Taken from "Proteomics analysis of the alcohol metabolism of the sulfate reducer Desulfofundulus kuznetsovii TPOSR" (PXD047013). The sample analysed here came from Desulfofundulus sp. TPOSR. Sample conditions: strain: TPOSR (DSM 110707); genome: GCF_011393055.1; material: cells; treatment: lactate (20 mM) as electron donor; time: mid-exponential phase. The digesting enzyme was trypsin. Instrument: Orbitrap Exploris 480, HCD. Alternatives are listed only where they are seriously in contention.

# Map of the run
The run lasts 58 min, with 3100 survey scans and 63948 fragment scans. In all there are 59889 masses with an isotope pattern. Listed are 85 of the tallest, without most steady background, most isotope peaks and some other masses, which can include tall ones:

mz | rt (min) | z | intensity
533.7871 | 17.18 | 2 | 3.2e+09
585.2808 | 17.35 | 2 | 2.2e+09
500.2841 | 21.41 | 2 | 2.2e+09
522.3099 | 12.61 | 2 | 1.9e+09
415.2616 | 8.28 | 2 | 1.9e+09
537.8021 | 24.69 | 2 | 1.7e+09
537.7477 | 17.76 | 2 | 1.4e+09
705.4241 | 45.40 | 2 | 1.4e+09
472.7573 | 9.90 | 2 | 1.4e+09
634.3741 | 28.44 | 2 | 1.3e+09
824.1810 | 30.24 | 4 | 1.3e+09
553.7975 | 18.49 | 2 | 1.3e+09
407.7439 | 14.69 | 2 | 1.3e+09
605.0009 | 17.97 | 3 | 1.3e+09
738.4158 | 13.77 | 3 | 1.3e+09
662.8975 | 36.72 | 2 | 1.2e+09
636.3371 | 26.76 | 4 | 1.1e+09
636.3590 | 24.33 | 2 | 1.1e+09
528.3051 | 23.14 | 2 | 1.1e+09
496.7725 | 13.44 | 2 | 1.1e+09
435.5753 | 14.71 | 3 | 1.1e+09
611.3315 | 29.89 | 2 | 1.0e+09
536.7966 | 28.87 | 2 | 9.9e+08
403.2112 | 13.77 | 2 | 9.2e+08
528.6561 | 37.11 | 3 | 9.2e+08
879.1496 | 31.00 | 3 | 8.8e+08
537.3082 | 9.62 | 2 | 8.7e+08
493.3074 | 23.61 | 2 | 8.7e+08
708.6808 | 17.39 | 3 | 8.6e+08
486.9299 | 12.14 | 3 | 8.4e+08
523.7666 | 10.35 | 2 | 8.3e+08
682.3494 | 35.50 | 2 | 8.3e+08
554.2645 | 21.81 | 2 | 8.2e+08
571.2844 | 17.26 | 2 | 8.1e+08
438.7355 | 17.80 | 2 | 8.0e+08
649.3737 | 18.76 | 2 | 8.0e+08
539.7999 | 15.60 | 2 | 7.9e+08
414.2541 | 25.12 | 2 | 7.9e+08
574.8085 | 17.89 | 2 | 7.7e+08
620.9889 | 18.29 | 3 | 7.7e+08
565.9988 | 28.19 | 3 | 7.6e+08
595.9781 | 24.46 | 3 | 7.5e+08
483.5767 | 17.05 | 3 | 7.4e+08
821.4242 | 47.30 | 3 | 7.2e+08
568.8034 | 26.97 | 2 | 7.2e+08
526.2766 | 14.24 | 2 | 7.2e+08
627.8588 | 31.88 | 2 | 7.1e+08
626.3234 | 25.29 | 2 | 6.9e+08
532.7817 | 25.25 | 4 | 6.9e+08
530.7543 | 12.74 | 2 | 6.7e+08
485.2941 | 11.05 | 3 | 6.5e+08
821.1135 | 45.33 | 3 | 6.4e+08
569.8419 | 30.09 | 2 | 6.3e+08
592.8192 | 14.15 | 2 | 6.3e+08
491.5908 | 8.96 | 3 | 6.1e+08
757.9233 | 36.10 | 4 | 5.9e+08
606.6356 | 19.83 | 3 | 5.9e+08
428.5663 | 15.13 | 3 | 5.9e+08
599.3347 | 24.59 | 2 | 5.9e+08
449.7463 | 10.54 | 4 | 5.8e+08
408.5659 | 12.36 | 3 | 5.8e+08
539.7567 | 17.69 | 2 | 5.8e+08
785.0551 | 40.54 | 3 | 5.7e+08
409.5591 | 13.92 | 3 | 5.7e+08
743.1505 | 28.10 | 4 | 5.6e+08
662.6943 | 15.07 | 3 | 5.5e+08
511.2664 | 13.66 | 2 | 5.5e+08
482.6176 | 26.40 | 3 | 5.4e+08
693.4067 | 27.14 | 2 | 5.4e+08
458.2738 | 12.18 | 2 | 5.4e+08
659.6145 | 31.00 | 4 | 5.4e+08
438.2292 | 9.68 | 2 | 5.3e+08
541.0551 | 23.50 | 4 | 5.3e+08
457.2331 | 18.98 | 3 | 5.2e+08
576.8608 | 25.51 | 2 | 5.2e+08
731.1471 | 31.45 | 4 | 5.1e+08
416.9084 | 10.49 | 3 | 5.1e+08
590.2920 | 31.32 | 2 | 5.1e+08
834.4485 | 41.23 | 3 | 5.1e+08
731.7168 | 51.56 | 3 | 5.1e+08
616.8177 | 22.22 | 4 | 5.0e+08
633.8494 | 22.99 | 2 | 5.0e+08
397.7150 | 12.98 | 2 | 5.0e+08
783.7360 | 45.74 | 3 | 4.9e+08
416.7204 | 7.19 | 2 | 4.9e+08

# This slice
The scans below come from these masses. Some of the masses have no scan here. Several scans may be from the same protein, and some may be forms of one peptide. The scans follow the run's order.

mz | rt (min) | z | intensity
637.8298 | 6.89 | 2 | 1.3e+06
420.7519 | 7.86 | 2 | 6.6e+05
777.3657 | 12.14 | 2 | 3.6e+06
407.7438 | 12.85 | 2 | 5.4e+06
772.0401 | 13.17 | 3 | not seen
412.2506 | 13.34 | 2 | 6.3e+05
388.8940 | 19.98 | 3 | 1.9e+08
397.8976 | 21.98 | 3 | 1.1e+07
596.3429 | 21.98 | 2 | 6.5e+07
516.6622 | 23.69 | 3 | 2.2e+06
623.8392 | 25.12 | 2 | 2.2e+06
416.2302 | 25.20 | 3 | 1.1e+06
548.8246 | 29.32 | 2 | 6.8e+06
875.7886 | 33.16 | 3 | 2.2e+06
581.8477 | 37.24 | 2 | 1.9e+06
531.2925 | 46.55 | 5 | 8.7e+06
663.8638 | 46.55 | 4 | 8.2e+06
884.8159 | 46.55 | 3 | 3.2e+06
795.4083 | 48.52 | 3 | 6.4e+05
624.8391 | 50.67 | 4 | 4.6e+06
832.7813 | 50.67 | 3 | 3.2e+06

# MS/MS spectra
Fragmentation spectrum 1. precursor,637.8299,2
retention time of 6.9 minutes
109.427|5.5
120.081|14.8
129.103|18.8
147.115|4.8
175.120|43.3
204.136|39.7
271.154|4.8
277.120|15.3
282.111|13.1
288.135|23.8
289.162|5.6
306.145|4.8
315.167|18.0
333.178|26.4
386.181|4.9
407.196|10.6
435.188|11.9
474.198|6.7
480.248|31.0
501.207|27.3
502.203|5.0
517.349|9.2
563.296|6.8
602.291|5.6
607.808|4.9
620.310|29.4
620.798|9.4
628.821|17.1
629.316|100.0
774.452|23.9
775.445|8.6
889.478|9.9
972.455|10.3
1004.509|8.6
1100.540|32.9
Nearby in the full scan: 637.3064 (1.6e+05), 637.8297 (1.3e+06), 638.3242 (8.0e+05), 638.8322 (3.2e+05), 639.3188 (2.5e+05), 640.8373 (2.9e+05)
Putative peptide: NRDDQETLKR [very high]
Source protein: MoxR-like ATPase (SAMN02745219_02810, A0A1M6K7R0, Desulfofundulus thermosubterraneus)
Fragment annotation:
109.427|5.5 [none]
120.081|14.8 [none]
129.103|18.8 [none]
147.115|4.8 [none]
175.120|43.3 [y1]
204.136|39.7 [none]
271.154|4.8 [b2]
277.120|15.3 [none]
282.111|13.1 [none]
288.135|23.8 [none]
289.162|5.6 [none]
306.145|4.8 [none]
315.167|18.0 [none]
333.178|26.4 [none]
386.181|4.9 [b3]
407.196|10.6 [none]
435.188|11.9 [none]
474.198|6.7 [none]
480.248|31.0 [none]
501.207|27.3 [b4]
502.203|5.0 [none]
517.349|9.2 [y4]
563.296|6.8 [none]
602.291|5.6 [none]
607.808|4.9 [none]
620.310|29.4 [none]
620.798|9.4 [none]
628.821|17.1 [precursor-H2O²⁺]
629.316|100.0 [precursor-NH3²⁺]
774.452|23.9 [y6]
775.445|8.6 [none]
889.478|9.9 [y7]
972.455|10.3 [b8]
1004.509|8.6 [y8]
1100.540|32.9 [b9]

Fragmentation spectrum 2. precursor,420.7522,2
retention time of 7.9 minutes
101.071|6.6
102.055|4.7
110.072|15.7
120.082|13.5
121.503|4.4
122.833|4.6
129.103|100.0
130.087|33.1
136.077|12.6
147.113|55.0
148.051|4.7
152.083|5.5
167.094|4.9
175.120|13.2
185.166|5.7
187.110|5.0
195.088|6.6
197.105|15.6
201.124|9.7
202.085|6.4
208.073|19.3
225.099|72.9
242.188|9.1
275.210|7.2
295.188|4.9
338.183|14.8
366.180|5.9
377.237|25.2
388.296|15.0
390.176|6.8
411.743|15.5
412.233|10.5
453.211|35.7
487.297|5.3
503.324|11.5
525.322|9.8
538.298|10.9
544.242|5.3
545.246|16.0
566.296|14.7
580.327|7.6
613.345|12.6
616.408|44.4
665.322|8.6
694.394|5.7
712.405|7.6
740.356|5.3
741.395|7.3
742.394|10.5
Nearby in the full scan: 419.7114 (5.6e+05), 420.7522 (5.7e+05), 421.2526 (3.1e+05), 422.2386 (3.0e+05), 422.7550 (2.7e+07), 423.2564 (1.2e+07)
Putative peptide: SHLDLKK [very high]
Source protein: MoxR-like ATPase (SAMN02745219_02810, A0A1M6K7R0, Desulfofundulus thermosubterraneus)
Fragment annotation:
101.071|6.6 [none]
102.055|4.7 [none]
110.072|15.7 [immonium H]
120.082|13.5 [none]
121.503|4.4 [none]
122.833|4.6 [none]
129.103|100.0 [y1-H2O]
130.087|33.1 [y1-NH3]
136.077|12.6 [none]
147.113|55.0 [y1]
148.051|4.7 [none]
152.083|5.5 [none]
167.094|4.9 [none]
175.120|13.2 [none]
185.166|5.7 [none]
187.110|5.0 [none]
195.088|6.6 [none]
197.105|15.6 [a2]
201.124|9.7 [none]
202.085|6.4 [none]
208.073|19.3 [none]
225.099|72.9 [b2]
242.188|9.1 [internal-LK]
275.210|7.2 [y2]
295.188|4.9 [none]
338.183|14.8 [b3]
366.180|5.9 [internal-HLD]
377.237|25.2 [y6²⁺]
388.296|15.0 [y3]
390.176|6.8 [none]
411.743|15.5 [precursor-H2O²⁺]
412.233|10.5 [none]
453.211|35.7 [b4]
487.297|5.3 [none]
503.324|11.5 [y4]
525.322|9.8 [none]
538.298|10.9 [a5]
544.242|5.3 [none]
545.246|16.0 [none]
566.296|14.7 [b5]
580.327|7.6 [none]
613.345|12.6 [none]
616.408|44.4 [y5]
665.322|8.6 [none]
694.394|5.7 [b6]
712.405|7.6 [none]
740.356|5.3 [none]
741.395|7.3 [none]
742.394|10.5 [none]

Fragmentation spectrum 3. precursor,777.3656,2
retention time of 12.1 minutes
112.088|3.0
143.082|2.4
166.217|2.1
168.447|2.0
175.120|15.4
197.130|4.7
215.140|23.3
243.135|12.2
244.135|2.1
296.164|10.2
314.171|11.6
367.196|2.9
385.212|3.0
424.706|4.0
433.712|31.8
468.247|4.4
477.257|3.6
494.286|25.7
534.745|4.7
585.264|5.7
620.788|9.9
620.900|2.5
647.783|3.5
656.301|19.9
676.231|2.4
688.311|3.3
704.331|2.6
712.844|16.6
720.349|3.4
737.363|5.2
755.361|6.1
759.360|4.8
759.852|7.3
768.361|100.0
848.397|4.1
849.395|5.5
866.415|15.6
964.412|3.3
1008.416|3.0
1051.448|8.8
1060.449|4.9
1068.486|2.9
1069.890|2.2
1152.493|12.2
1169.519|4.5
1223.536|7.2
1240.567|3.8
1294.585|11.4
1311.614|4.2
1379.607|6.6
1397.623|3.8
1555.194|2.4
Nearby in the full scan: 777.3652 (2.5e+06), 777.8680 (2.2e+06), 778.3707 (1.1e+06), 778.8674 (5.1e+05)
Putative peptide: EIAATSDEQDYRR [very high]
Source protein: DUF1640 domain-containing protein (GFC01_01410, A0A6N7IMW1, Desulfofundulus thermobenzoicus)
Fragment annotation:
112.088|3.0 [immonium R-NH3]
143.082|2.4 [internal-AA]
166.217|2.1 [none]
168.447|2.0 [none]
175.120|15.4 [y1]
197.130|4.7 [none]
215.140|23.3 [a2]
243.135|12.2 [b2]
244.135|2.1 [none]
296.164|10.2 [b3-H2O]
314.171|11.6 [b3]
367.196|2.9 [b4-H2O]
385.212|3.0 [b4]
424.706|4.0 [y6-H2O²⁺]
433.712|31.8 [y6²⁺]
468.247|4.4 [b5-H2O]
477.257|3.6 [y3-NH3]
494.286|25.7 [y3]
534.745|4.7 [y8²⁺]
585.264|5.7 [y9²⁺]
620.788|9.9 [y10²⁺]
620.900|2.5 [none]
647.783|3.5 [y11-NH3²⁺]
656.301|19.9 [y11²⁺]
676.231|2.4 [none]
688.311|3.3 [b7]
704.331|2.6 [y12-NH3²⁺]
712.844|16.6 [y12²⁺]
720.349|3.4 [y5-NH3]
737.363|5.2 [y5]
755.361|6.1 [none]
759.360|4.8 [none]
759.852|7.3 [none]
768.361|100.0 [precursor-H2O²⁺]
848.397|4.1 [y6-H2O]
849.395|5.5 [y6-NH3]
866.415|15.6 [y6]
964.412|3.3 [y7-NH3]
1008.416|3.0 [none]
1051.448|8.8 [y8-NH3]
1060.449|4.9 [b10]
1068.486|2.9 [y8]
1069.890|2.2 [none]
1152.493|12.2 [y9-NH3]
1169.519|4.5 [y9]
1223.536|7.2 [y10-NH3]
1240.567|3.8 [y10]
1294.585|11.4 [y11-NH3]
1311.614|4.2 [y11]
1379.607|6.6 [b12]
1397.623|3.8 [none]
1555.194|2.4 [none]

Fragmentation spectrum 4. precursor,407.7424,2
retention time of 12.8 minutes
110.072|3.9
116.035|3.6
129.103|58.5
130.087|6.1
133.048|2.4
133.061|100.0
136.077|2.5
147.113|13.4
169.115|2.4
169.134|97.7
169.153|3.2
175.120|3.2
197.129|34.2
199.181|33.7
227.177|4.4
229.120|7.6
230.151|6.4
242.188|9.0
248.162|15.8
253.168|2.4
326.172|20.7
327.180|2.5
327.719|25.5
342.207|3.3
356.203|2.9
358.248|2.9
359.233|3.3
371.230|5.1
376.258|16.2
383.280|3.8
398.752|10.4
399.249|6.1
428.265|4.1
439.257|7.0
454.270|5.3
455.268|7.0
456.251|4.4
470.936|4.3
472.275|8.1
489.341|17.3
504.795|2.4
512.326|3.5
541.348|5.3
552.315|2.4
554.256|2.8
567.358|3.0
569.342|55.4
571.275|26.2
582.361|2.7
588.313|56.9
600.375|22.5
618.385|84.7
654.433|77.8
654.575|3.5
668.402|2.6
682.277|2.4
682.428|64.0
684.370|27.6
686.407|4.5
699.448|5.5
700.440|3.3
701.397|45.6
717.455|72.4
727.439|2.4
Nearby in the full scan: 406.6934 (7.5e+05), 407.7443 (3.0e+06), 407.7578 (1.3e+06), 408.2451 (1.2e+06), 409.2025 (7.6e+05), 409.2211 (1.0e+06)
Putative peptide: no reliable match

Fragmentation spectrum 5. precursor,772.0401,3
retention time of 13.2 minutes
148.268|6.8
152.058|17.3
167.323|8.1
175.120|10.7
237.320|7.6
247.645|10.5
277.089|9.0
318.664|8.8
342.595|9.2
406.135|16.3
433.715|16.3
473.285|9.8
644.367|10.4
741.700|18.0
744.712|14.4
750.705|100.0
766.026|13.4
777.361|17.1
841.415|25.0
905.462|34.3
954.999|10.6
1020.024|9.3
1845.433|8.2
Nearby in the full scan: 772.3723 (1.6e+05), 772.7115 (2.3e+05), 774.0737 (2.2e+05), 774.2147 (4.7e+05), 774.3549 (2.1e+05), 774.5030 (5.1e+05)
Putative peptide: M[+15.9949]EEVKKEIAATSDEQDYRR [high]
Source protein: DUF1640 domain-containing protein (GFC01_01410, A0A6N7IMW1, Desulfofundulus thermobenzoicus)
Fragment annotation:
148.268|6.8 [none]
152.058|17.3 [none]
167.323|8.1 [none]
175.120|10.7 [y1]
237.320|7.6 [none]
247.645|10.5 [y3²⁺]
277.089|9.0 [b2]
318.664|8.8 [none]
342.595|9.2 [none]
406.135|16.3 [b3]
433.715|16.3 [y6²⁺]
473.285|9.8 [none]
644.367|10.4 [none]
741.700|18.0 [none]
744.712|14.4 [none]
750.705|100.0 [precursor-CH4SO³⁺]
766.026|13.4 [precursor-H2O³⁺]
777.361|17.1 [y13²⁺]
841.415|25.0 [y14²⁺]
905.462|34.3 [y15²⁺]
954.999|10.6 [y16²⁺]
1020.024|9.3 [none]
1845.433|8.2 [none]

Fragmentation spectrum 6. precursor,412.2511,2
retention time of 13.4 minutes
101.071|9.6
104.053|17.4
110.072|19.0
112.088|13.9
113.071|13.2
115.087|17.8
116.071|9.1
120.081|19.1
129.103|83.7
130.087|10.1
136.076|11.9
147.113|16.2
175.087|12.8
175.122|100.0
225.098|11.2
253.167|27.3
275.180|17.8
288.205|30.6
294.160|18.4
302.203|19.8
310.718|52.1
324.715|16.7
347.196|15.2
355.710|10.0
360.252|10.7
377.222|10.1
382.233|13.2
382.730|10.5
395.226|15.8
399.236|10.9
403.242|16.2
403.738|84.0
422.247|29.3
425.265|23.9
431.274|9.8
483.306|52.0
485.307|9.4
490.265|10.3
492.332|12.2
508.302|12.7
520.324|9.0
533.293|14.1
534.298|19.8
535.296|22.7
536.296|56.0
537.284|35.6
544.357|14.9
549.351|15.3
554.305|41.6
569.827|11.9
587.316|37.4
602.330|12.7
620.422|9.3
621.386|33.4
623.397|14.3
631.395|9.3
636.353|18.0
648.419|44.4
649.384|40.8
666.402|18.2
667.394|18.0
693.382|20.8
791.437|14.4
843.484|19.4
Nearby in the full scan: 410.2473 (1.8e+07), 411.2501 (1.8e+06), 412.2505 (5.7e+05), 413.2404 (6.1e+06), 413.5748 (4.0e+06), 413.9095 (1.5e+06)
Putative peptide: no confident match

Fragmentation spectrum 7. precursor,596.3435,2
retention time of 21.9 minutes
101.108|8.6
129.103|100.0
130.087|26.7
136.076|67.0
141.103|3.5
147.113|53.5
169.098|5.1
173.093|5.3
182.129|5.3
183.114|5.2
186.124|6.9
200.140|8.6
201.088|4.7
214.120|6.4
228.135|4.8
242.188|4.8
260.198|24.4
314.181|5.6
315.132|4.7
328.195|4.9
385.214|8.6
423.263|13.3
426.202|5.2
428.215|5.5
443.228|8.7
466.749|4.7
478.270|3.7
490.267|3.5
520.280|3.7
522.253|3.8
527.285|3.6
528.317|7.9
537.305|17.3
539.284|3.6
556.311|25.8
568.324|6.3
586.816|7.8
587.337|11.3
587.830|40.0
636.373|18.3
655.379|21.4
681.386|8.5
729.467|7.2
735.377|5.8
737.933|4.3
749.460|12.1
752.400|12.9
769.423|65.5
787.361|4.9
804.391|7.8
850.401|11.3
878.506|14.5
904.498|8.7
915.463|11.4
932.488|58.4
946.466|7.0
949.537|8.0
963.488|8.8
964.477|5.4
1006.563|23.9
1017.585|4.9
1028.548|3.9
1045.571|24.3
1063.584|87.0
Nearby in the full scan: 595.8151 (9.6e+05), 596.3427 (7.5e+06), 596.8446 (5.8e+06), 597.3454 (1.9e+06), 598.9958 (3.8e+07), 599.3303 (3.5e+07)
Putative peptide: KGGAEIVNYLK [very high]
Source protein: Malate dehydrogenase (mdh, A0A1M6BJ77, Desulfofundulus thermosubterraneus)
Fragment annotation:
101.108|8.6 [a1]
129.103|100.0 [y1-H2O]
130.087|26.7 [y1-NH3]
136.076|67.0 [immonium Y]
141.103|3.5 [none]
147.113|53.5 [y1]
169.098|5.1 [b2-NH3]
173.093|5.3 [internal-AE-CO]
182.129|5.3 [none]
183.114|5.2 [none]
186.124|6.9 [b2]
200.140|8.6 [none]
201.088|4.7 [internal-AE]
214.120|6.4 [internal-VN]
228.135|4.8 [none]
242.188|4.8 [y2-H2O]
260.198|24.4 [y2]
314.181|5.6 [b4]
315.132|4.7 [internal-GGAE]
328.195|4.9 [b7²⁺]
385.214|8.6 [b8²⁺]
423.263|13.3 [y3]
426.202|5.2 [b5-NH3]
428.215|5.5 [none]
443.228|8.7 [b5]
466.749|4.7 [b9²⁺]
478.270|3.7 [none]
490.267|3.5 [internal-IVNY]
520.280|3.7 [y4-NH3]
522.253|3.8 [none]
527.285|3.6 [none]
528.317|7.9 [a6]
537.305|17.3 [y4]
539.284|3.6 [b6-NH3]
556.311|25.8 [b6]
568.324|6.3 [none]
586.816|7.8 [none]
587.337|11.3 [precursor-H2O²⁺]
587.830|40.0 [precursor-NH3²⁺]
636.373|18.3 [y5]
655.379|21.4 [b7]
681.386|8.5 [none]
729.467|7.2 [none]
735.377|5.8 [none]
737.933|4.3 [none]
749.460|12.1 [y6]
752.400|12.9 [b8-NH3]
769.423|65.5 [b8]
787.361|4.9 [none]
804.391|7.8 [none]
850.401|11.3 [none]
878.506|14.5 [y7]
904.498|8.7 [a9]
915.463|11.4 [b9-NH3]
932.488|58.4 [b9]
946.466|7.0 [none]
949.537|8.0 [y8]
963.488|8.8 [none]
964.477|5.4 [none]
1006.563|23.9 [y9]
1017.585|4.9 [none]
1028.548|3.9 [b10-NH3]
1045.571|24.3 [b10]
1063.584|87.0 [y10]

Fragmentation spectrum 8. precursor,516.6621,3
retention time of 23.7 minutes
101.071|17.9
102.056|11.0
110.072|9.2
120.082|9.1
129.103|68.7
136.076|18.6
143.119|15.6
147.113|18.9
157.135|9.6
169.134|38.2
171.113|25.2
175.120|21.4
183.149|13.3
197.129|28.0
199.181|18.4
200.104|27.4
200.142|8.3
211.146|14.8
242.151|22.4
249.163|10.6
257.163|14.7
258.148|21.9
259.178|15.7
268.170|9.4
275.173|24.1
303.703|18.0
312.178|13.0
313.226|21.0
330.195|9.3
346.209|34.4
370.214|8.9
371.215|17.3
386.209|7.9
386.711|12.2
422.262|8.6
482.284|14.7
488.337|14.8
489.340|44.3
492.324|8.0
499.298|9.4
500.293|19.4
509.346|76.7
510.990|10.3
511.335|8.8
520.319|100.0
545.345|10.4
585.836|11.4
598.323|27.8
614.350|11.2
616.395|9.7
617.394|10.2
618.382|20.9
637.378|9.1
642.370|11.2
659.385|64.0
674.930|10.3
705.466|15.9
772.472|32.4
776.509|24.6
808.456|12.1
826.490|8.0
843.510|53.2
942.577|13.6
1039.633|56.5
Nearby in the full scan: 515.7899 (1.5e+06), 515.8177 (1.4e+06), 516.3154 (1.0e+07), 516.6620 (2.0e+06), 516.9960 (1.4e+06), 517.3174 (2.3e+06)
Putative peptide: KALPVPVAINELKR [very high]
Source protein: HDIG domain-containing protein (SAMN02745219_00016, A0A1M6A5H9, Desulfofundulus thermosubterraneus)
Fragment annotation:
101.071|17.9 [none]
102.056|11.0 [immonium E]
110.072|9.2 [none]
120.082|9.1 [none]
129.103|68.7 [none]
136.076|18.6 [none]
143.119|15.6 [internal-VA-CO]
147.113|18.9 [none]
157.135|9.6 [none]
169.134|38.2 [none]
171.113|25.2 [internal-VA]
175.120|21.4 [y1]
183.149|13.3 [internal-LP-CO]
197.129|28.0 [b4-NH3²⁺]
199.181|18.4 [none]
200.104|27.4 [none]
200.142|8.3 [b2]
211.146|14.8 [internal-LP]
242.151|22.4 [none]
249.163|10.6 [none]
257.163|14.7 [none]
258.148|21.9 [none]
259.178|15.7 [none]
268.170|9.4 [none]
275.173|24.1 [none]
303.703|18.0 [b6²⁺]
312.178|13.0 [none]
313.226|21.0 [b3]
330.195|9.3 [y5²⁺]
346.209|34.4 [none]
370.214|8.9 [none]
371.215|17.3 [none]
386.209|7.9 [none]
386.711|12.2 [none]
422.262|8.6 [y7²⁺]
482.284|14.7 [none]
488.337|14.8 [none]
489.340|44.3 [none]
492.324|8.0 [b5-NH3]
499.298|9.4 [none]
500.293|19.4 [none]
509.346|76.7 [b5]
510.990|10.3 [precursor-NH3³⁺]
511.335|8.8 [none]
520.319|100.0 [y9²⁺]
545.345|10.4 [y4]
585.836|11.4 [none]
598.323|27.8 [none]
614.350|11.2 [none]
616.395|9.7 [none]
617.394|10.2 [none]
618.382|20.9 [y11²⁺]
637.378|9.1 [none]
642.370|11.2 [y5-NH3]
659.385|64.0 [y5]
674.930|10.3 [y12²⁺]
705.466|15.9 [b7]
772.472|32.4 [y6]
776.509|24.6 [b8]
808.456|12.1 [none]
826.490|8.0 [y7-NH3]
843.510|53.2 [y7]
942.577|13.6 [y8]
1039.633|56.5 [y9]

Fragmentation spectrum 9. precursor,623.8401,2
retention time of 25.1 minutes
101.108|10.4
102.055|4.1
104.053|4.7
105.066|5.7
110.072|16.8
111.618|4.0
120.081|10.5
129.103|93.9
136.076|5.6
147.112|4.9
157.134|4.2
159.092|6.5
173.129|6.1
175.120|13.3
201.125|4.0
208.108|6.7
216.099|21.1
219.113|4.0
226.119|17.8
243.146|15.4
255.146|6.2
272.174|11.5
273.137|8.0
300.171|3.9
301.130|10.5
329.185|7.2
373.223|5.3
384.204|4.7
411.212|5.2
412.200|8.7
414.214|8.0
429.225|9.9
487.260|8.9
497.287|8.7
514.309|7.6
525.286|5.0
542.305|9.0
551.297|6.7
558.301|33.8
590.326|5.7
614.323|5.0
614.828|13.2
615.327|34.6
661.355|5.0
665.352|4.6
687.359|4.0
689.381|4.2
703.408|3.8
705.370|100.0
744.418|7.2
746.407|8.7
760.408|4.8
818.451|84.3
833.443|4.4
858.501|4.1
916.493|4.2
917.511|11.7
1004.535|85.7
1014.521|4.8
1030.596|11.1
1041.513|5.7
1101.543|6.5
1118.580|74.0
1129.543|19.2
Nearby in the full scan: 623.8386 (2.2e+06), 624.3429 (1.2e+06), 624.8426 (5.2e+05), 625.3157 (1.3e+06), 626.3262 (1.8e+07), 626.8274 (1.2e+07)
Putative peptide: KNWLFANTPR [very high]
Source protein: Transposase (SAMN02745219_01524, A0A1M6FRJ3, Desulfofundulus thermosubterraneus)
Fragment annotation:
101.108|10.4 [a1]
102.055|4.1 [none]
104.053|4.7 [none]
105.066|5.7 [none]
110.072|16.8 [none]
111.618|4.0 [none]
120.081|10.5 [immonium F]
129.103|93.9 [none]
136.076|5.6 [none]
147.112|4.9 [none]
157.134|4.2 [none]
159.092|6.5 [immonium W]
173.129|6.1 [none]
175.120|13.3 [y1]
201.125|4.0 [none]
208.108|6.7 [none]
216.099|21.1 [none]
219.113|4.0 [internal-FA]
226.119|17.8 [b2-NH3]
243.146|15.4 [b2]
255.146|6.2 [y2-NH3]
272.174|11.5 [y2]
273.137|8.0 [internal-NW-CO]
300.171|3.9 [internal-WL]
301.130|10.5 [internal-NW]
329.185|7.2 [none]
373.223|5.3 [y3]
384.204|4.7 [none]
411.212|5.2 [b3-H2O]
412.200|8.7 [b3-NH3]
414.214|8.0 [internal-NWL]
429.225|9.9 [b3]
487.260|8.9 [y4]
497.287|8.7 [none]
514.309|7.6 [none]
525.286|5.0 [b4-NH3]
542.305|9.0 [b4]
551.297|6.7 [none]
558.301|33.8 [y5]
590.326|5.7 [none]
614.323|5.0 [none]
614.828|13.2 [precursor-H2O²⁺]
615.327|34.6 [precursor-NH3²⁺]
661.355|5.0 [none]
665.352|4.6 [none]
687.359|4.0 [y6-H2O]
689.381|4.2 [b5]
703.408|3.8 [none]
705.370|100.0 [y6]
744.418|7.2 [none]
746.407|8.7 [none]
760.408|4.8 [b6]
818.451|84.3 [y7]
833.443|4.4 [none]
858.501|4.1 [none]
916.493|4.2 [none]
917.511|11.7 [none]
1004.535|85.7 [y8]
1014.521|4.8 [none]
1030.596|11.1 [none]
1041.513|5.7 [none]
1101.543|6.5 [y9-NH3]
1118.580|74.0 [y9]
1129.543|19.2 [none]
Probably co-isolated: SQLVDITSQVR, charge 2, m/z 623.35; its peaks: b2 216.099, b3 329.185, y5 590.326, y6 703.408, y8 917.511, y9 1030.596

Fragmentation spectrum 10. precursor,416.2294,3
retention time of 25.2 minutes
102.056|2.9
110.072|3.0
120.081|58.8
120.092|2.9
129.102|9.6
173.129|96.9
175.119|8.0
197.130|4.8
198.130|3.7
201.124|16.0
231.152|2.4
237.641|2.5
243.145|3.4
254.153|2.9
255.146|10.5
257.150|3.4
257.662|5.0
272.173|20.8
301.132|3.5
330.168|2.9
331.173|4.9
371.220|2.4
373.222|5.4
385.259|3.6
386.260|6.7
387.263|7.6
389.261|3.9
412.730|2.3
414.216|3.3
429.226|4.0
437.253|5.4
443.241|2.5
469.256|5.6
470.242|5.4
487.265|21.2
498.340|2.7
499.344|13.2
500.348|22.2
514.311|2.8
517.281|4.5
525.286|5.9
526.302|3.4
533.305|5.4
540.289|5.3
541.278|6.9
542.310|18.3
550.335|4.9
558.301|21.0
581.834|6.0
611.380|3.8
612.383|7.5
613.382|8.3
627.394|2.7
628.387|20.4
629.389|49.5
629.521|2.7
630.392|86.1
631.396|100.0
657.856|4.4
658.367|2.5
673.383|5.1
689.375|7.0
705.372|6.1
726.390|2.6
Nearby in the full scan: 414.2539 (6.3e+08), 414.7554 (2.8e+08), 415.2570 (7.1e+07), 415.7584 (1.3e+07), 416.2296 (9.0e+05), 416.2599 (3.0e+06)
Same neutral mass as scan 9, in a different charge state and at about the same time. Shared peaks include that scan's b4, b5, y1, y2, y3, y4, y5 and y6.
Putative peptide: KNWLFANTPR [very high]
Source protein: Transposase (SAMN02745219_01524, A0A1M6FRJ3, Desulfofundulus thermosubterraneus)
Fragment annotation:
102.056|2.9 [none]
110.072|3.0 [none]
120.081|58.8 [immonium F]
120.092|2.9 [none]
129.102|9.6 [none]
173.129|96.9 [none]
175.119|8.0 [y1]
197.130|4.8 [none]
198.130|3.7 [none]
201.124|16.0 [none]
231.152|2.4 [none]
237.641|2.5 [none]
243.145|3.4 [b2]
254.153|2.9 [none]
255.146|10.5 [y2-NH3]
257.150|3.4 [none]
257.662|5.0 [none]
272.173|20.8 [y2]
301.132|3.5 [none]
330.168|2.9 [none]
331.173|4.9 [none]
371.220|2.4 [none]
373.222|5.4 [y3]
385.259|3.6 [none]
386.260|6.7 [none]
387.263|7.6 [none]
389.261|3.9 [none]
412.730|2.3 [none]
414.216|3.3 [internal-NWL]
429.226|4.0 [b3]
437.253|5.4 [none]
443.241|2.5 [none]
469.256|5.6 [y4-H2O]
470.242|5.4 [y4-NH3]
487.265|21.2 [y4]
498.340|2.7 [none]
499.344|13.2 [none]
500.348|22.2 [none]
514.311|2.8 [none]
517.281|4.5 [none]
525.286|5.9 [b4-NH3]
526.302|3.4 [none]
533.305|5.4 [none]
540.289|5.3 [y5-H2O]
541.278|6.9 [y5-NH3]
542.310|18.3 [b4]
550.335|4.9 [none]
558.301|21.0 [y5]
581.834|6.0 [none]
611.380|3.8 [none]
612.383|7.5 [none]
613.382|8.3 [none]
627.394|2.7 [none]
628.387|20.4 [none]
629.389|49.5 [none]
629.521|2.7 [none]
630.392|86.1 [none]
631.396|100.0 [none]
657.856|4.4 [none]
658.367|2.5 [none]
673.383|5.1 [none]
689.375|7.0 [b5]
705.372|6.1 [y6]
726.390|2.6 [none]

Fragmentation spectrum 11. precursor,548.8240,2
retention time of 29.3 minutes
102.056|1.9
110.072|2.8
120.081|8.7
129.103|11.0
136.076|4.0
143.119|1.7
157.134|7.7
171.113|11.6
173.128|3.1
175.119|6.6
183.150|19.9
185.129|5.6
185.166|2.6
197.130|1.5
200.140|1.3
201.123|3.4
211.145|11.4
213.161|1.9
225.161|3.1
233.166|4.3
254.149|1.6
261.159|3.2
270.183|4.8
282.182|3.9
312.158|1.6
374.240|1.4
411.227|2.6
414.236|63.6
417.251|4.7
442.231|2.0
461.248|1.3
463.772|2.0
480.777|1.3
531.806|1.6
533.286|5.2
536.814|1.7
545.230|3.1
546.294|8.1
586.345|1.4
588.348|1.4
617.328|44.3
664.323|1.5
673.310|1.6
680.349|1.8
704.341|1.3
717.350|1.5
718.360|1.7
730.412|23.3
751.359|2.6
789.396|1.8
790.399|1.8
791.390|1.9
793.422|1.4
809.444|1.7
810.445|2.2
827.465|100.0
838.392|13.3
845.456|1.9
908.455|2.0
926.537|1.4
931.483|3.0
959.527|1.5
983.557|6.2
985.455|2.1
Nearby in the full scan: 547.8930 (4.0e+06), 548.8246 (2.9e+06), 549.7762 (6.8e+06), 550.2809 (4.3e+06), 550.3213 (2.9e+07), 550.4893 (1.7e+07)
Putative peptide: IGVPENILNK [very high]
Source protein: HDIG domain-containing protein (SAMN02745219_00016, A0A1M6A5H9, Desulfofundulus thermosubterraneus)
Fragment annotation:
102.056|1.9 [immonium E]
110.072|2.8 [none]
120.081|8.7 [none]
129.103|11.0 [y1-H2O]
136.076|4.0 [none]
143.119|1.7 [a2]
157.134|7.7 [none]
171.113|11.6 [b2]
173.128|3.1 [none]
175.119|6.6 [none]
183.150|19.9 [none]
185.129|5.6 [none]
185.166|2.6 [none]
197.130|1.5 [internal-VP]
200.140|1.3 [none]
201.123|3.4 [none]
211.145|11.4 [none]
213.161|1.9 [none]
225.161|3.1 [none]
233.166|4.3 [none]
254.149|1.6 [internal-GVP]
261.159|3.2 [y2]
270.183|4.8 [b3]
282.182|3.9 [none]
312.158|1.6 [none]
374.240|1.4 [y3]
411.227|2.6 [none]
414.236|63.6 [y7²⁺]
417.251|4.7 [none]
442.231|2.0 [none]
461.248|1.3 [none]
463.772|2.0 [y8²⁺]
480.777|1.3 [none]
531.806|1.6 [none]
533.286|5.2 [none]
536.814|1.7 [none]
545.230|3.1 [none]
546.294|8.1 [none]
586.345|1.4 [none]
588.348|1.4 [none]
617.328|44.3 [none]
664.323|1.5 [none]
673.310|1.6 [none]
680.349|1.8 [none]
704.341|1.3 [none]
717.350|1.5 [none]
718.360|1.7 [none]
730.412|23.3 [y6]
751.359|2.6 [none]
789.396|1.8 [none]
790.399|1.8 [none]
791.390|1.9 [none]
793.422|1.4 [none]
809.444|1.7 [none]
810.445|2.2 [y7-NH3]
827.465|100.0 [y7]
838.392|13.3 [none]
845.456|1.9 [none]
908.455|2.0 [none]
926.537|1.4 [y8]
931.483|3.0 [none]
959.527|1.5 [none]
983.557|6.2 [y9]
985.455|2.1 [none]

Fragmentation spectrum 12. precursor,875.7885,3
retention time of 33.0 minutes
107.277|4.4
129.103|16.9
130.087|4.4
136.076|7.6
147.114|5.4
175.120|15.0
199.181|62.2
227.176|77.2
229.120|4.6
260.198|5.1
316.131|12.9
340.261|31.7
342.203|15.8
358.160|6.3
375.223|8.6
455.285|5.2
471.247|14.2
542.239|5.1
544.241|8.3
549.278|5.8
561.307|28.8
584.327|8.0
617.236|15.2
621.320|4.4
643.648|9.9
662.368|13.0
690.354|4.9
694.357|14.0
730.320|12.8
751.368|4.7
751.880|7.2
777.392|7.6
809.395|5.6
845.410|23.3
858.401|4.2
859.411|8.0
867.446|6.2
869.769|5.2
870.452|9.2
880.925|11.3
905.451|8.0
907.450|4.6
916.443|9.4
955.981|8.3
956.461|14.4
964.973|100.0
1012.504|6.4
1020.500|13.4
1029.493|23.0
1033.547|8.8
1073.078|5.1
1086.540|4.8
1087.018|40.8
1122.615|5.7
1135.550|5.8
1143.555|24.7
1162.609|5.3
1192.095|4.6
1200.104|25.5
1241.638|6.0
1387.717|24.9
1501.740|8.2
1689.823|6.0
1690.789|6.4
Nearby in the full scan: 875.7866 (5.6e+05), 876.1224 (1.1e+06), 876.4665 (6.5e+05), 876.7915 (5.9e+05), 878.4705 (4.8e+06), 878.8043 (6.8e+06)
Putative peptide: IILLDEPAAGMNPQEKQDLSGMVR [very high]
Source protein: Branched-chain amino acid transport system ATP-binding protein (SAMN02745219_00109, A0A1M6AEB3, Desulfofundulus thermosubterraneus)
Fragment annotation:
107.277|4.4 [none]
129.103|16.9 [none]
130.087|4.4 [none]
136.076|7.6 [none]
147.114|5.4 [none]
175.120|15.0 [y1]
199.181|62.2 [a2]
227.176|77.2 [b2]
229.120|4.6 [internal-LD]
260.198|5.1 [none]
316.131|12.9 [none]
340.261|31.7 [b3]
342.203|15.8 [internal-LLD]
358.160|6.3 [internal-LDE]
375.223|8.6 [none]
455.285|5.2 [internal-ILLD]
471.247|14.2 [internal-LLDE]
542.239|5.1 [internal-PAAGMN]
544.241|8.3 [none]
549.278|5.8 [y5]
561.307|28.8 [none]
584.327|8.0 [none]
617.236|15.2 [none]
621.320|4.4 [none]
643.648|9.9 [none]
662.368|13.0 [y6]
690.354|4.9 [none]
694.357|14.0 [y12²⁺]
730.320|12.8 [none]
751.368|4.7 [y13²⁺]
751.880|7.2 [none]
777.392|7.6 [y7]
809.395|5.6 [none]
845.410|23.3 [y15²⁺]
858.401|4.2 [none]
859.411|8.0 [none]
867.446|6.2 [none]
869.769|5.2 [precursor-H2O³⁺]
870.452|9.2 [none]
880.925|11.3 [y16²⁺]
905.451|8.0 [y8]
907.450|4.6 [y17-H2O²⁺]
916.443|9.4 [y17²⁺]
955.981|8.3 [y18-H2O²⁺]
956.461|14.4 [y18-NH3²⁺]
964.973|100.0 [y18²⁺]
1012.504|6.4 [none]
1020.500|13.4 [y19-H2O²⁺]
1029.493|23.0 [y19²⁺]
1033.547|8.8 [y9]
1073.078|5.1 [none]
1086.540|4.8 [none]
1087.018|40.8 [y20²⁺]
1122.615|5.7 [none]
1135.550|5.8 [none]
1143.555|24.7 [y21²⁺]
1162.609|5.3 [y10]
1192.095|4.6 [none]
1200.104|25.5 [y22²⁺]
1241.638|6.0 [none]
1387.717|24.9 [y12]
1501.740|8.2 [y13]
1689.823|6.0 [y15]
1690.789|6.4 [none]

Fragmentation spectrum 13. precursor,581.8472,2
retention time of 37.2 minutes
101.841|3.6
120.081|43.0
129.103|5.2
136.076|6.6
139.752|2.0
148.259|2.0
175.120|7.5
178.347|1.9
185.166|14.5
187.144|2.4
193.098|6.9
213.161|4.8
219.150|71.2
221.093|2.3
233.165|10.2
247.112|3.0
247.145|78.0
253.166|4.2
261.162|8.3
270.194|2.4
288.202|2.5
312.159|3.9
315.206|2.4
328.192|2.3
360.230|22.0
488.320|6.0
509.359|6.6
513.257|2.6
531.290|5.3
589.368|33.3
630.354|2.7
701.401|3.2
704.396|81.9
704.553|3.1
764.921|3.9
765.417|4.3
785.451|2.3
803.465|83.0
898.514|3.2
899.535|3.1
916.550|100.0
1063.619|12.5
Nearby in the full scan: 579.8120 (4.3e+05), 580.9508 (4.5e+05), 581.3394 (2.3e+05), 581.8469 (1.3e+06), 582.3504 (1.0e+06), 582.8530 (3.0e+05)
Putative peptide: VFLVDTSILR [very high]
Source protein: HDIG domain-containing protein (SAMN02745219_00016, A0A1M6A5H9, Desulfofundulus thermosubterraneus)
Fragment annotation:
101.841|3.6 [none]
120.081|43.0 [immonium F]
129.103|5.2 [none]
136.076|6.6 [none]
139.752|2.0 [none]
148.259|2.0 [none]
175.120|7.5 [y1]
178.347|1.9 [none]
185.166|14.5 [internal-LV-CO]
187.144|2.4 [none]
193.098|6.9 [none]
213.161|4.8 [internal-LV]
219.150|71.2 [a2]
221.093|2.3 [none]
233.165|10.2 [internal-FL-CO]
247.112|3.0 [none]
247.145|78.0 [b2]
253.166|4.2 [none]
261.162|8.3 [internal-FL]
270.194|2.4 [y2-H2O]
288.202|2.5 [y2]
312.159|3.9 [none]
315.206|2.4 [none]
328.192|2.3 [none]
360.230|22.0 [b3]
488.320|6.0 [y4]
509.359|6.6 [none]
513.257|2.6 [none]
531.290|5.3 [none]
589.368|33.3 [y5]
630.354|2.7 [none]
701.401|3.2 [none]
704.396|81.9 [y6]
704.553|3.1 [none]
764.921|3.9 [none]
765.417|4.3 [none]
785.451|2.3 [y7-H2O]
803.465|83.0 [y7]
898.514|3.2 [none]
899.535|3.1 [none]
916.550|100.0 [y8]
1063.619|12.5 [y9]

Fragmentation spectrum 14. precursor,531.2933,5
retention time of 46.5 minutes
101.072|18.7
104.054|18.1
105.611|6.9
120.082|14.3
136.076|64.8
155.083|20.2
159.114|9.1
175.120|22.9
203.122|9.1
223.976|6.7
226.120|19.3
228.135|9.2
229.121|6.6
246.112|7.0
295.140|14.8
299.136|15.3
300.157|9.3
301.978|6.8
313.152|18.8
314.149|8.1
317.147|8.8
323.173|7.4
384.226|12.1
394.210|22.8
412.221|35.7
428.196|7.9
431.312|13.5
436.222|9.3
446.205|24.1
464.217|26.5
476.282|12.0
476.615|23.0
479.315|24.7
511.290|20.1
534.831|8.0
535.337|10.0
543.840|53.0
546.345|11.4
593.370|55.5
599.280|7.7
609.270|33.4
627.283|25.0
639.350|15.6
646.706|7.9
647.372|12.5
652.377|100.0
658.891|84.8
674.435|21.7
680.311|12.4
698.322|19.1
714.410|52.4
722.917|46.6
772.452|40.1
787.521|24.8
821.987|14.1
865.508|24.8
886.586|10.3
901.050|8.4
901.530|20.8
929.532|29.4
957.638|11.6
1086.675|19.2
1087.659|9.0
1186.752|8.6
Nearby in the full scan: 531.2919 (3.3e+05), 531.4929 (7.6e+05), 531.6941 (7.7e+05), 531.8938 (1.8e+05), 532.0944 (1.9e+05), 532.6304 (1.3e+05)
Putative peptide: TGSAFYAPGASVVQMVEAVLKDKKR [very high]
Source protein: Malate dehydrogenase (mdh, A0A1M6BJ77, Desulfofundulus thermosubterraneus)
Fragment annotation:
101.072|18.7 [immonium Q]
104.054|18.1 [immonium M]
105.611|6.9 [none]
120.082|14.3 [immonium F]
136.076|64.8 [immonium Y]
155.083|20.2 [internal-PG]
159.114|9.1 [none]
175.120|22.9 [y1]
203.122|9.1 [none]
223.976|6.7 [none]
226.120|19.3 [internal-APG]
228.135|9.2 [internal-VQ]
229.121|6.6 [internal-VE]
246.112|7.0 [b3]
295.140|14.8 [none]
299.136|15.3 [b4-H2O]
300.157|9.3 [internal-VEA]
301.978|6.8 [none]
313.152|18.8 [internal-PGAS]
314.149|8.1 [none]
317.147|8.8 [b4]
323.173|7.4 [none]
384.226|12.1 [none]
394.210|22.8 [none]
412.221|35.7 [internal-PGASV]
428.196|7.9 [none]
431.312|13.5 [y3]
436.222|9.3 [a5]
446.205|24.1 [b5-H2O]
464.217|26.5 [b5]
476.282|12.0 [none]
476.615|23.0 [none]
479.315|24.7 [y8²⁺]
511.290|20.1 [internal-PGASVV]
534.831|8.0 [y9-H2O²⁺]
535.337|10.0 [y9-H2O²⁺ M+1]
543.840|53.0 [y9²⁺]
546.345|11.4 [y4]
593.370|55.5 [y10²⁺]
599.280|7.7 [none]
609.270|33.4 [b6-H2O]
627.283|25.0 [b6]
639.350|15.6 [none]
646.706|7.9 [none]
647.372|12.5 [none]
652.377|100.0 [y18³⁺]
658.891|84.8 [y11²⁺]
674.435|21.7 [y5]
680.311|12.4 [b7-H2O]
698.322|19.1 [b7]
714.410|52.4 [y12-NH3²⁺]
722.917|46.6 [y12²⁺]
772.452|40.1 [y13²⁺]
787.521|24.8 [y6]
821.987|14.1 [y14²⁺]
865.508|24.8 [y15²⁺]
886.586|10.3 [y7]
901.050|8.4 [none]
901.530|20.8 [none]
929.532|29.4 [y17²⁺]
957.638|11.6 [y8]
1086.675|19.2 [y9]
1087.659|9.0 [none]
1186.752|8.6 [none]

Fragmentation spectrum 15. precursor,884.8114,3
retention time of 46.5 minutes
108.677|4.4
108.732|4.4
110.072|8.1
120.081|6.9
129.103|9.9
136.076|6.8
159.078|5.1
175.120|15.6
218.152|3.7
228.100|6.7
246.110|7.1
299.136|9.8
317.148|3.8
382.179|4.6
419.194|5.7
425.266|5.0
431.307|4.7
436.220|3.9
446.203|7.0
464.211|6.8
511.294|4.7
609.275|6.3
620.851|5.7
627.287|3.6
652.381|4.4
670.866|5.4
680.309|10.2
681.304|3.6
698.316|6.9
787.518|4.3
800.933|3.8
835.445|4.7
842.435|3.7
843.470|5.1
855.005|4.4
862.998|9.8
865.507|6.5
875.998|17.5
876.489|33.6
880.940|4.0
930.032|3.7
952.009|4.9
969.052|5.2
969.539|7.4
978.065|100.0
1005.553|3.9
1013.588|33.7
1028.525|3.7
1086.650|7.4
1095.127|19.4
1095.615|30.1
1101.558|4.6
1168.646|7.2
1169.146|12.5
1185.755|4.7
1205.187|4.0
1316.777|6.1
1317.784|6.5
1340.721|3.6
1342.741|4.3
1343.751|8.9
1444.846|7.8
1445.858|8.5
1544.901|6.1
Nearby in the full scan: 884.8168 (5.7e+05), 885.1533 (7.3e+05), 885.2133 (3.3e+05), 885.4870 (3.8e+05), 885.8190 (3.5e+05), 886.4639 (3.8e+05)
The same neutral mass as scan 14, at another charge and at about the same time. The peaks in common include scan 14's b4, b5, b6, b7, y1, y3, y6 and y15²⁺.
Putative peptide: TGSAFYAPGASVVQMVEAVLKDKKR [very high]
Source protein: Malate dehydrogenase (mdh, A0A1M6BJ77, Desulfofundulus thermosubterraneus)
Fragment annotation:
108.677|4.4 [none]
108.732|4.4 [none]
110.072|8.1 [none]
120.081|6.9 [immonium F]
129.103|9.9 [none]
136.076|6.8 [immonium Y]
159.078|5.1 [b2]
175.120|15.6 [y1]
218.152|3.7 [none]
228.100|6.7 [b3-H2O]
246.110|7.1 [b3]
299.136|9.8 [b4-H2O]
317.148|3.8 [b4]
382.179|4.6 [internal-AFY]
419.194|5.7 [none]
425.266|5.0 [none]
431.307|4.7 [y3]
436.220|3.9 [a5]
446.203|7.0 [b5-H2O]
464.211|6.8 [b5]
511.294|4.7 [internal-PGASVV]
609.275|6.3 [b6-H2O]
620.851|5.7 [none]
627.287|3.6 [b6]
652.381|4.4 [none]
670.866|5.4 [none]
680.309|10.2 [b7-H2O]
681.304|3.6 [none]
698.316|6.9 [b7]
787.518|4.3 [y6]
800.933|3.8 [none]
835.445|4.7 [none]
842.435|3.7 [none]
843.470|5.1 [none]
855.005|4.4 [none]
862.998|9.8 [none]
865.507|6.5 [y15²⁺]
875.998|17.5 [none]
876.489|33.6 [none]
880.940|4.0 [none]
930.032|3.7 [none]
952.009|4.9 [none]
969.052|5.2 [y18-H2O²⁺]
969.539|7.4 [y18-NH3²⁺]
978.065|100.0 [y18²⁺]
1005.553|3.9 [none]
1013.588|33.7 [y19²⁺]
1028.525|3.7 [none]
1086.650|7.4 [y9]
1095.127|19.4 [y20²⁺]
1095.615|30.1 [none]
1101.558|4.6 [none]
1168.646|7.2 [y21²⁺]
1169.146|12.5 [y21²⁺ M+1]
1185.755|4.7 [y10]
1205.187|4.0 [none]
1316.777|6.1 [y11]
1317.784|6.5 [y11 M+1]
1340.721|3.6 [none]
1342.741|4.3 [none]
1343.751|8.9 [none]
1444.846|7.8 [y12]
1445.858|8.5 [y12 M+1]
1544.901|6.1 [none]

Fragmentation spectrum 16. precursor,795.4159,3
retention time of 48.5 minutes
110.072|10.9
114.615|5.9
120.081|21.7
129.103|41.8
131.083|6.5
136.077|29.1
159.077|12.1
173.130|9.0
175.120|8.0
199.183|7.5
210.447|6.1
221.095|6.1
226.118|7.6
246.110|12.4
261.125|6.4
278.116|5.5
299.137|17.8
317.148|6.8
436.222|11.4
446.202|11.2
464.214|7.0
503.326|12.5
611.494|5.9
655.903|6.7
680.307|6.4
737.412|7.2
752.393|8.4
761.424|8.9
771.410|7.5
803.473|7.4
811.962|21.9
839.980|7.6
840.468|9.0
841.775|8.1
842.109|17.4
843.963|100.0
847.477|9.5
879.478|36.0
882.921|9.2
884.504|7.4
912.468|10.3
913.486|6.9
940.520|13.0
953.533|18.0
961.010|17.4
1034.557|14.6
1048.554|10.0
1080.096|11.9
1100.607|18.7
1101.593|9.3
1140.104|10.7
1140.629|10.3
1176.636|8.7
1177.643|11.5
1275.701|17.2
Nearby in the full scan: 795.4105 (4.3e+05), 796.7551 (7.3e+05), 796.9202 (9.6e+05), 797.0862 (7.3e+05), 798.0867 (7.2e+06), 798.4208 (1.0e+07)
Against scan 15, this peptide measures about 268.19 Da lighter. The peaks in common include scan 15's b2, b3, b4 and b5. Shifted by that mass, divided by the ion's charge: scan 15's y12 to 1176.636 (y10 here), y18²⁺ to 843.963 (y16²⁺ here), y19²⁺ to 879.478 (y17²⁺ here), y21²⁺ to 1034.557 (y19²⁺ here).
Putative peptide: TGSAFYAPGASVVQM[+15.9949]VEAVLKDK [high]
Source protein: Malate dehydrogenase (mdh, A0A1M6BJ77, Desulfofundulus thermosubterraneus)
Fragment annotation:
110.072|10.9 [none]
114.615|5.9 [none]
120.081|21.7 [immonium F]
129.103|41.8 [y1-H2O]
131.083|6.5 [a2]
136.077|29.1 [immonium Y]
159.077|12.1 [b2]
173.130|9.0 [none]
175.120|8.0 [none]
199.183|7.5 [none]
210.447|6.1 [none]
221.095|6.1 [none]
226.118|7.6 [internal-APG]
246.110|12.4 [b3]
261.125|6.4 [none]
278.116|5.5 [none]
299.137|17.8 [b4-H2O]
317.148|6.8 [b4]
436.222|11.4 [a5]
446.202|11.2 [b5-H2O]
464.214|7.0 [b5]
503.326|12.5 [y4]
611.494|5.9 [none]
655.903|6.7 [none]
680.307|6.4 [b7-H2O]
737.412|7.2 [none]
752.393|8.4 [none]
761.424|8.9 [none]
771.410|7.5 [none]
803.473|7.4 [none]
811.962|21.9 [y16-CH4SO²⁺]
839.980|7.6 [none]
840.468|9.0 [none]
841.775|8.1 [none]
842.109|17.4 [none]
843.963|100.0 [y16²⁺]
847.477|9.5 [y17-CH4SO²⁺]
879.478|36.0 [y17²⁺]
882.921|9.2 [none]
884.504|7.4 [y8-NH3]
912.468|10.3 [none]
913.486|6.9 [none]
940.520|13.0 [none]
953.533|18.0 [none]
961.010|17.4 [y18²⁺]
1034.557|14.6 [y19²⁺]
1048.554|10.0 [none]
1080.096|11.9 [none]
1100.607|18.7 [none]
1101.593|9.3 [none]
1140.104|10.7 [none]
1140.629|10.3 [none]
1176.636|8.7 [y10]
1177.643|11.5 [y10 M+1]
1275.701|17.2 [y11]

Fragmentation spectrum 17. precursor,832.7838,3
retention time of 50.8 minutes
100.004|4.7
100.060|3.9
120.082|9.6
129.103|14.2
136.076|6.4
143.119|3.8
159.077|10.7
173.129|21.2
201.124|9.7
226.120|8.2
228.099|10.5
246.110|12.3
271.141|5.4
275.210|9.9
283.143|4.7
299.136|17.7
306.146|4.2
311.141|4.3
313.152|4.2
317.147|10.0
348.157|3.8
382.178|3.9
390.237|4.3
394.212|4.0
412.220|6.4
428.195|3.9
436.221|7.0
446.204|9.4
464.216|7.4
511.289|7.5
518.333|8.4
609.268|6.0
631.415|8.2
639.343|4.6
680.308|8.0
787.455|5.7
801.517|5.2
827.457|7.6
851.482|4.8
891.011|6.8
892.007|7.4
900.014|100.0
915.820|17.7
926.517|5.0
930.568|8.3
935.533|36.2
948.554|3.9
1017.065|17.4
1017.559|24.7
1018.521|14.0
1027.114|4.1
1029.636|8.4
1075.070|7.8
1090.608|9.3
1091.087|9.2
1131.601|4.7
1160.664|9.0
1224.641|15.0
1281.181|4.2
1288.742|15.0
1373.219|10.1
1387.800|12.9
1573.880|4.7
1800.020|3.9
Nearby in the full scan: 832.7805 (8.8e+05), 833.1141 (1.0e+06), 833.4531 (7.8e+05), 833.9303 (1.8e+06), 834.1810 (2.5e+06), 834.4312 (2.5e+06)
Compared with scan 15, the neutral mass is about 156.08 Da lighter. Recurring here: scan 15's b2, b3, b4 and b5. Moved by the same mass, divided by the ion's charge: scan 15's y9 to 930.568 (y8 here), y12 to 1288.742 (y11 here), y15²⁺ to 787.455 (y14²⁺ here), y18²⁺ to 900.014 (y17²⁺ here), y19²⁺ to 935.533 (y18²⁺ here).
Putative peptide: TGSAFYAPGASVVQMVEAVLKDKK [very high]
Source protein: Malate dehydrogenase (mdh, A0A1M6BJ77, Desulfofundulus thermosubterraneus)
Fragment annotation:
100.004|4.7 [none]
100.060|3.9 [none]
120.082|9.6 [immonium F]
129.103|14.2 [y1-H2O]
136.076|6.4 [immonium Y]
143.119|3.8 [none]
159.077|10.7 [b2]
173.129|21.2 [none]
201.124|9.7 [none]
226.120|8.2 [internal-APG]
228.099|10.5 [b3-H2O]
246.110|12.3 [b3]
271.141|5.4 [none]
275.210|9.9 [y2]
283.143|4.7 [none]
299.136|17.7 [b4-H2O]
306.146|4.2 [internal-SAF]
311.141|4.3 [internal-FY]
313.152|4.2 [internal-PGAS]
317.147|10.0 [b4]
348.157|3.8 [none]
382.178|3.9 [internal-AFY]
390.237|4.3 [y3]
394.212|4.0 [none]
412.220|6.4 [internal-PGASV]
428.195|3.9 [none]
436.221|7.0 [a5]
446.204|9.4 [b5-H2O]
464.216|7.4 [b5]
511.289|7.5 [internal-PGASVV]
518.333|8.4 [y4]
609.268|6.0 [b6-H2O]
631.415|8.2 [y5]
639.343|4.6 [none]
680.308|8.0 [b7-H2O]
787.455|5.7 [y14²⁺]
801.517|5.2 [y7]
827.457|7.6 [none]
851.482|4.8 [y16²⁺]
891.011|6.8 [y17-H2O²⁺]
892.007|7.4 [none]
900.014|100.0 [y17²⁺]
915.820|17.7 [none]
926.517|5.0 [y18-H2O²⁺]
930.568|8.3 [y8]
935.533|36.2 [y18²⁺]
948.554|3.9 [none]
1017.065|17.4 [y19²⁺]
1017.559|24.7 [y19²⁺ M+1]
1018.521|14.0 [none]
1027.114|4.1 [none]
1029.636|8.4 [y9]
1075.070|7.8 [none]
1090.608|9.3 [y20²⁺]
1091.087|9.2 [none]
1131.601|4.7 [none]
1160.664|9.0 [none]
1224.641|15.0 [none]
1281.181|4.2 [none]
1288.742|15.0 [y11]
1373.219|10.1 [none]
1387.800|12.9 [y12]
1573.880|4.7 [none]
1800.020|3.9 [none]

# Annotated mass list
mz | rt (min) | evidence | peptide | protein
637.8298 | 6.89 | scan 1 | NRDDQETLKR | MoxR-like ATPase (A0A1M6K7R0)
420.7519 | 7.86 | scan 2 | SHLDLKK | MoxR-like ATPase (A0A1M6K7R0)
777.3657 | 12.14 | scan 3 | EIAATSDEQDYRR | DUF1640 domain-containing protein (A0A6N7IMW1)
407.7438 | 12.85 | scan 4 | unknown | -
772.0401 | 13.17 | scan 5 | M[+15.9949]EEVKKEIAATSDEQDYRR | DUF1640 domain-containing protein (A0A6N7IMW1)
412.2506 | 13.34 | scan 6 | unknown | -
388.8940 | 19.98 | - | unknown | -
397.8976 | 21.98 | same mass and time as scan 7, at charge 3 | KGGAEIVNYLK | mdh
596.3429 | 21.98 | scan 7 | KGGAEIVNYLK | mdh
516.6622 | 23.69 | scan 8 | KALPVPVAINELKR | HDIG domain-containing protein (A0A1M6A5H9)
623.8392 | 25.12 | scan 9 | KNWLFANTPR | Transposase (A0A1M6FRJ3)
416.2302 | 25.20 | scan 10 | KNWLFANTPR | Transposase (A0A1M6FRJ3)
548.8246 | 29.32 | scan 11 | IGVPENILNK | HDIG domain-containing protein (A0A1M6A5H9)
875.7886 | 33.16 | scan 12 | IILLDEPAAGMNPQEKQDLSGMVR | Branched-chain amino acid transport system ATP-binding protein (A0A1M6AEB3)
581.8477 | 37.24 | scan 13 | VFLVDTSILR | HDIG domain-containing protein (A0A1M6A5H9)
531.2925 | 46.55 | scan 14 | TGSAFYAPGASVVQMVEAVLKDKKR | mdh
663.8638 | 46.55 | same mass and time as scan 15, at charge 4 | TGSAFYAPGASVVQMVEAVLKDKKR | mdh
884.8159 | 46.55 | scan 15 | TGSAFYAPGASVVQMVEAVLKDKKR | mdh
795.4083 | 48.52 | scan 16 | TGSAFYAPGASVVQM[+15.9949]VEAVLKDK | mdh
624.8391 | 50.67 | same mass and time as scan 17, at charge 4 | TGSAFYAPGASVVQMVEAVLKDKK | mdh
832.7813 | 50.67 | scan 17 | TGSAFYAPGASVVQMVEAVLKDKK | mdh

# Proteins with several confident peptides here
- Scans 1 and 2: 2 peptides of MoxR-like ATPase (SAMN02745219_02810, A0A1M6K7R0, Desulfofundulus thermosubterraneus). These scans cover residues 228-234 and 271-280 of its 313 residues.
- Scans 3 and 5: 2 peptides of DUF1640 domain-containing protein (GFC01_01410, A0A6N7IMW1, Desulfofundulus thermobenzoicus). These scans cover residues 1-19 of its 162 residues.
- Scans 7, 14, 15, 16 and 17: 4 peptides of Malate dehydrogenase (mdh, A0A1M6BJ77, Desulfofundulus thermosubterraneus). These scans cover residues 212-247 of its 310 residues.
- Scans 8, 11 and 13: 3 peptides of HDIG domain-containing protein (SAMN02745219_00016, A0A1M6A5H9, Desulfofundulus thermosubterraneus). These scans cover residues 99-108, 203-212 and 293-306 of its 337 residues.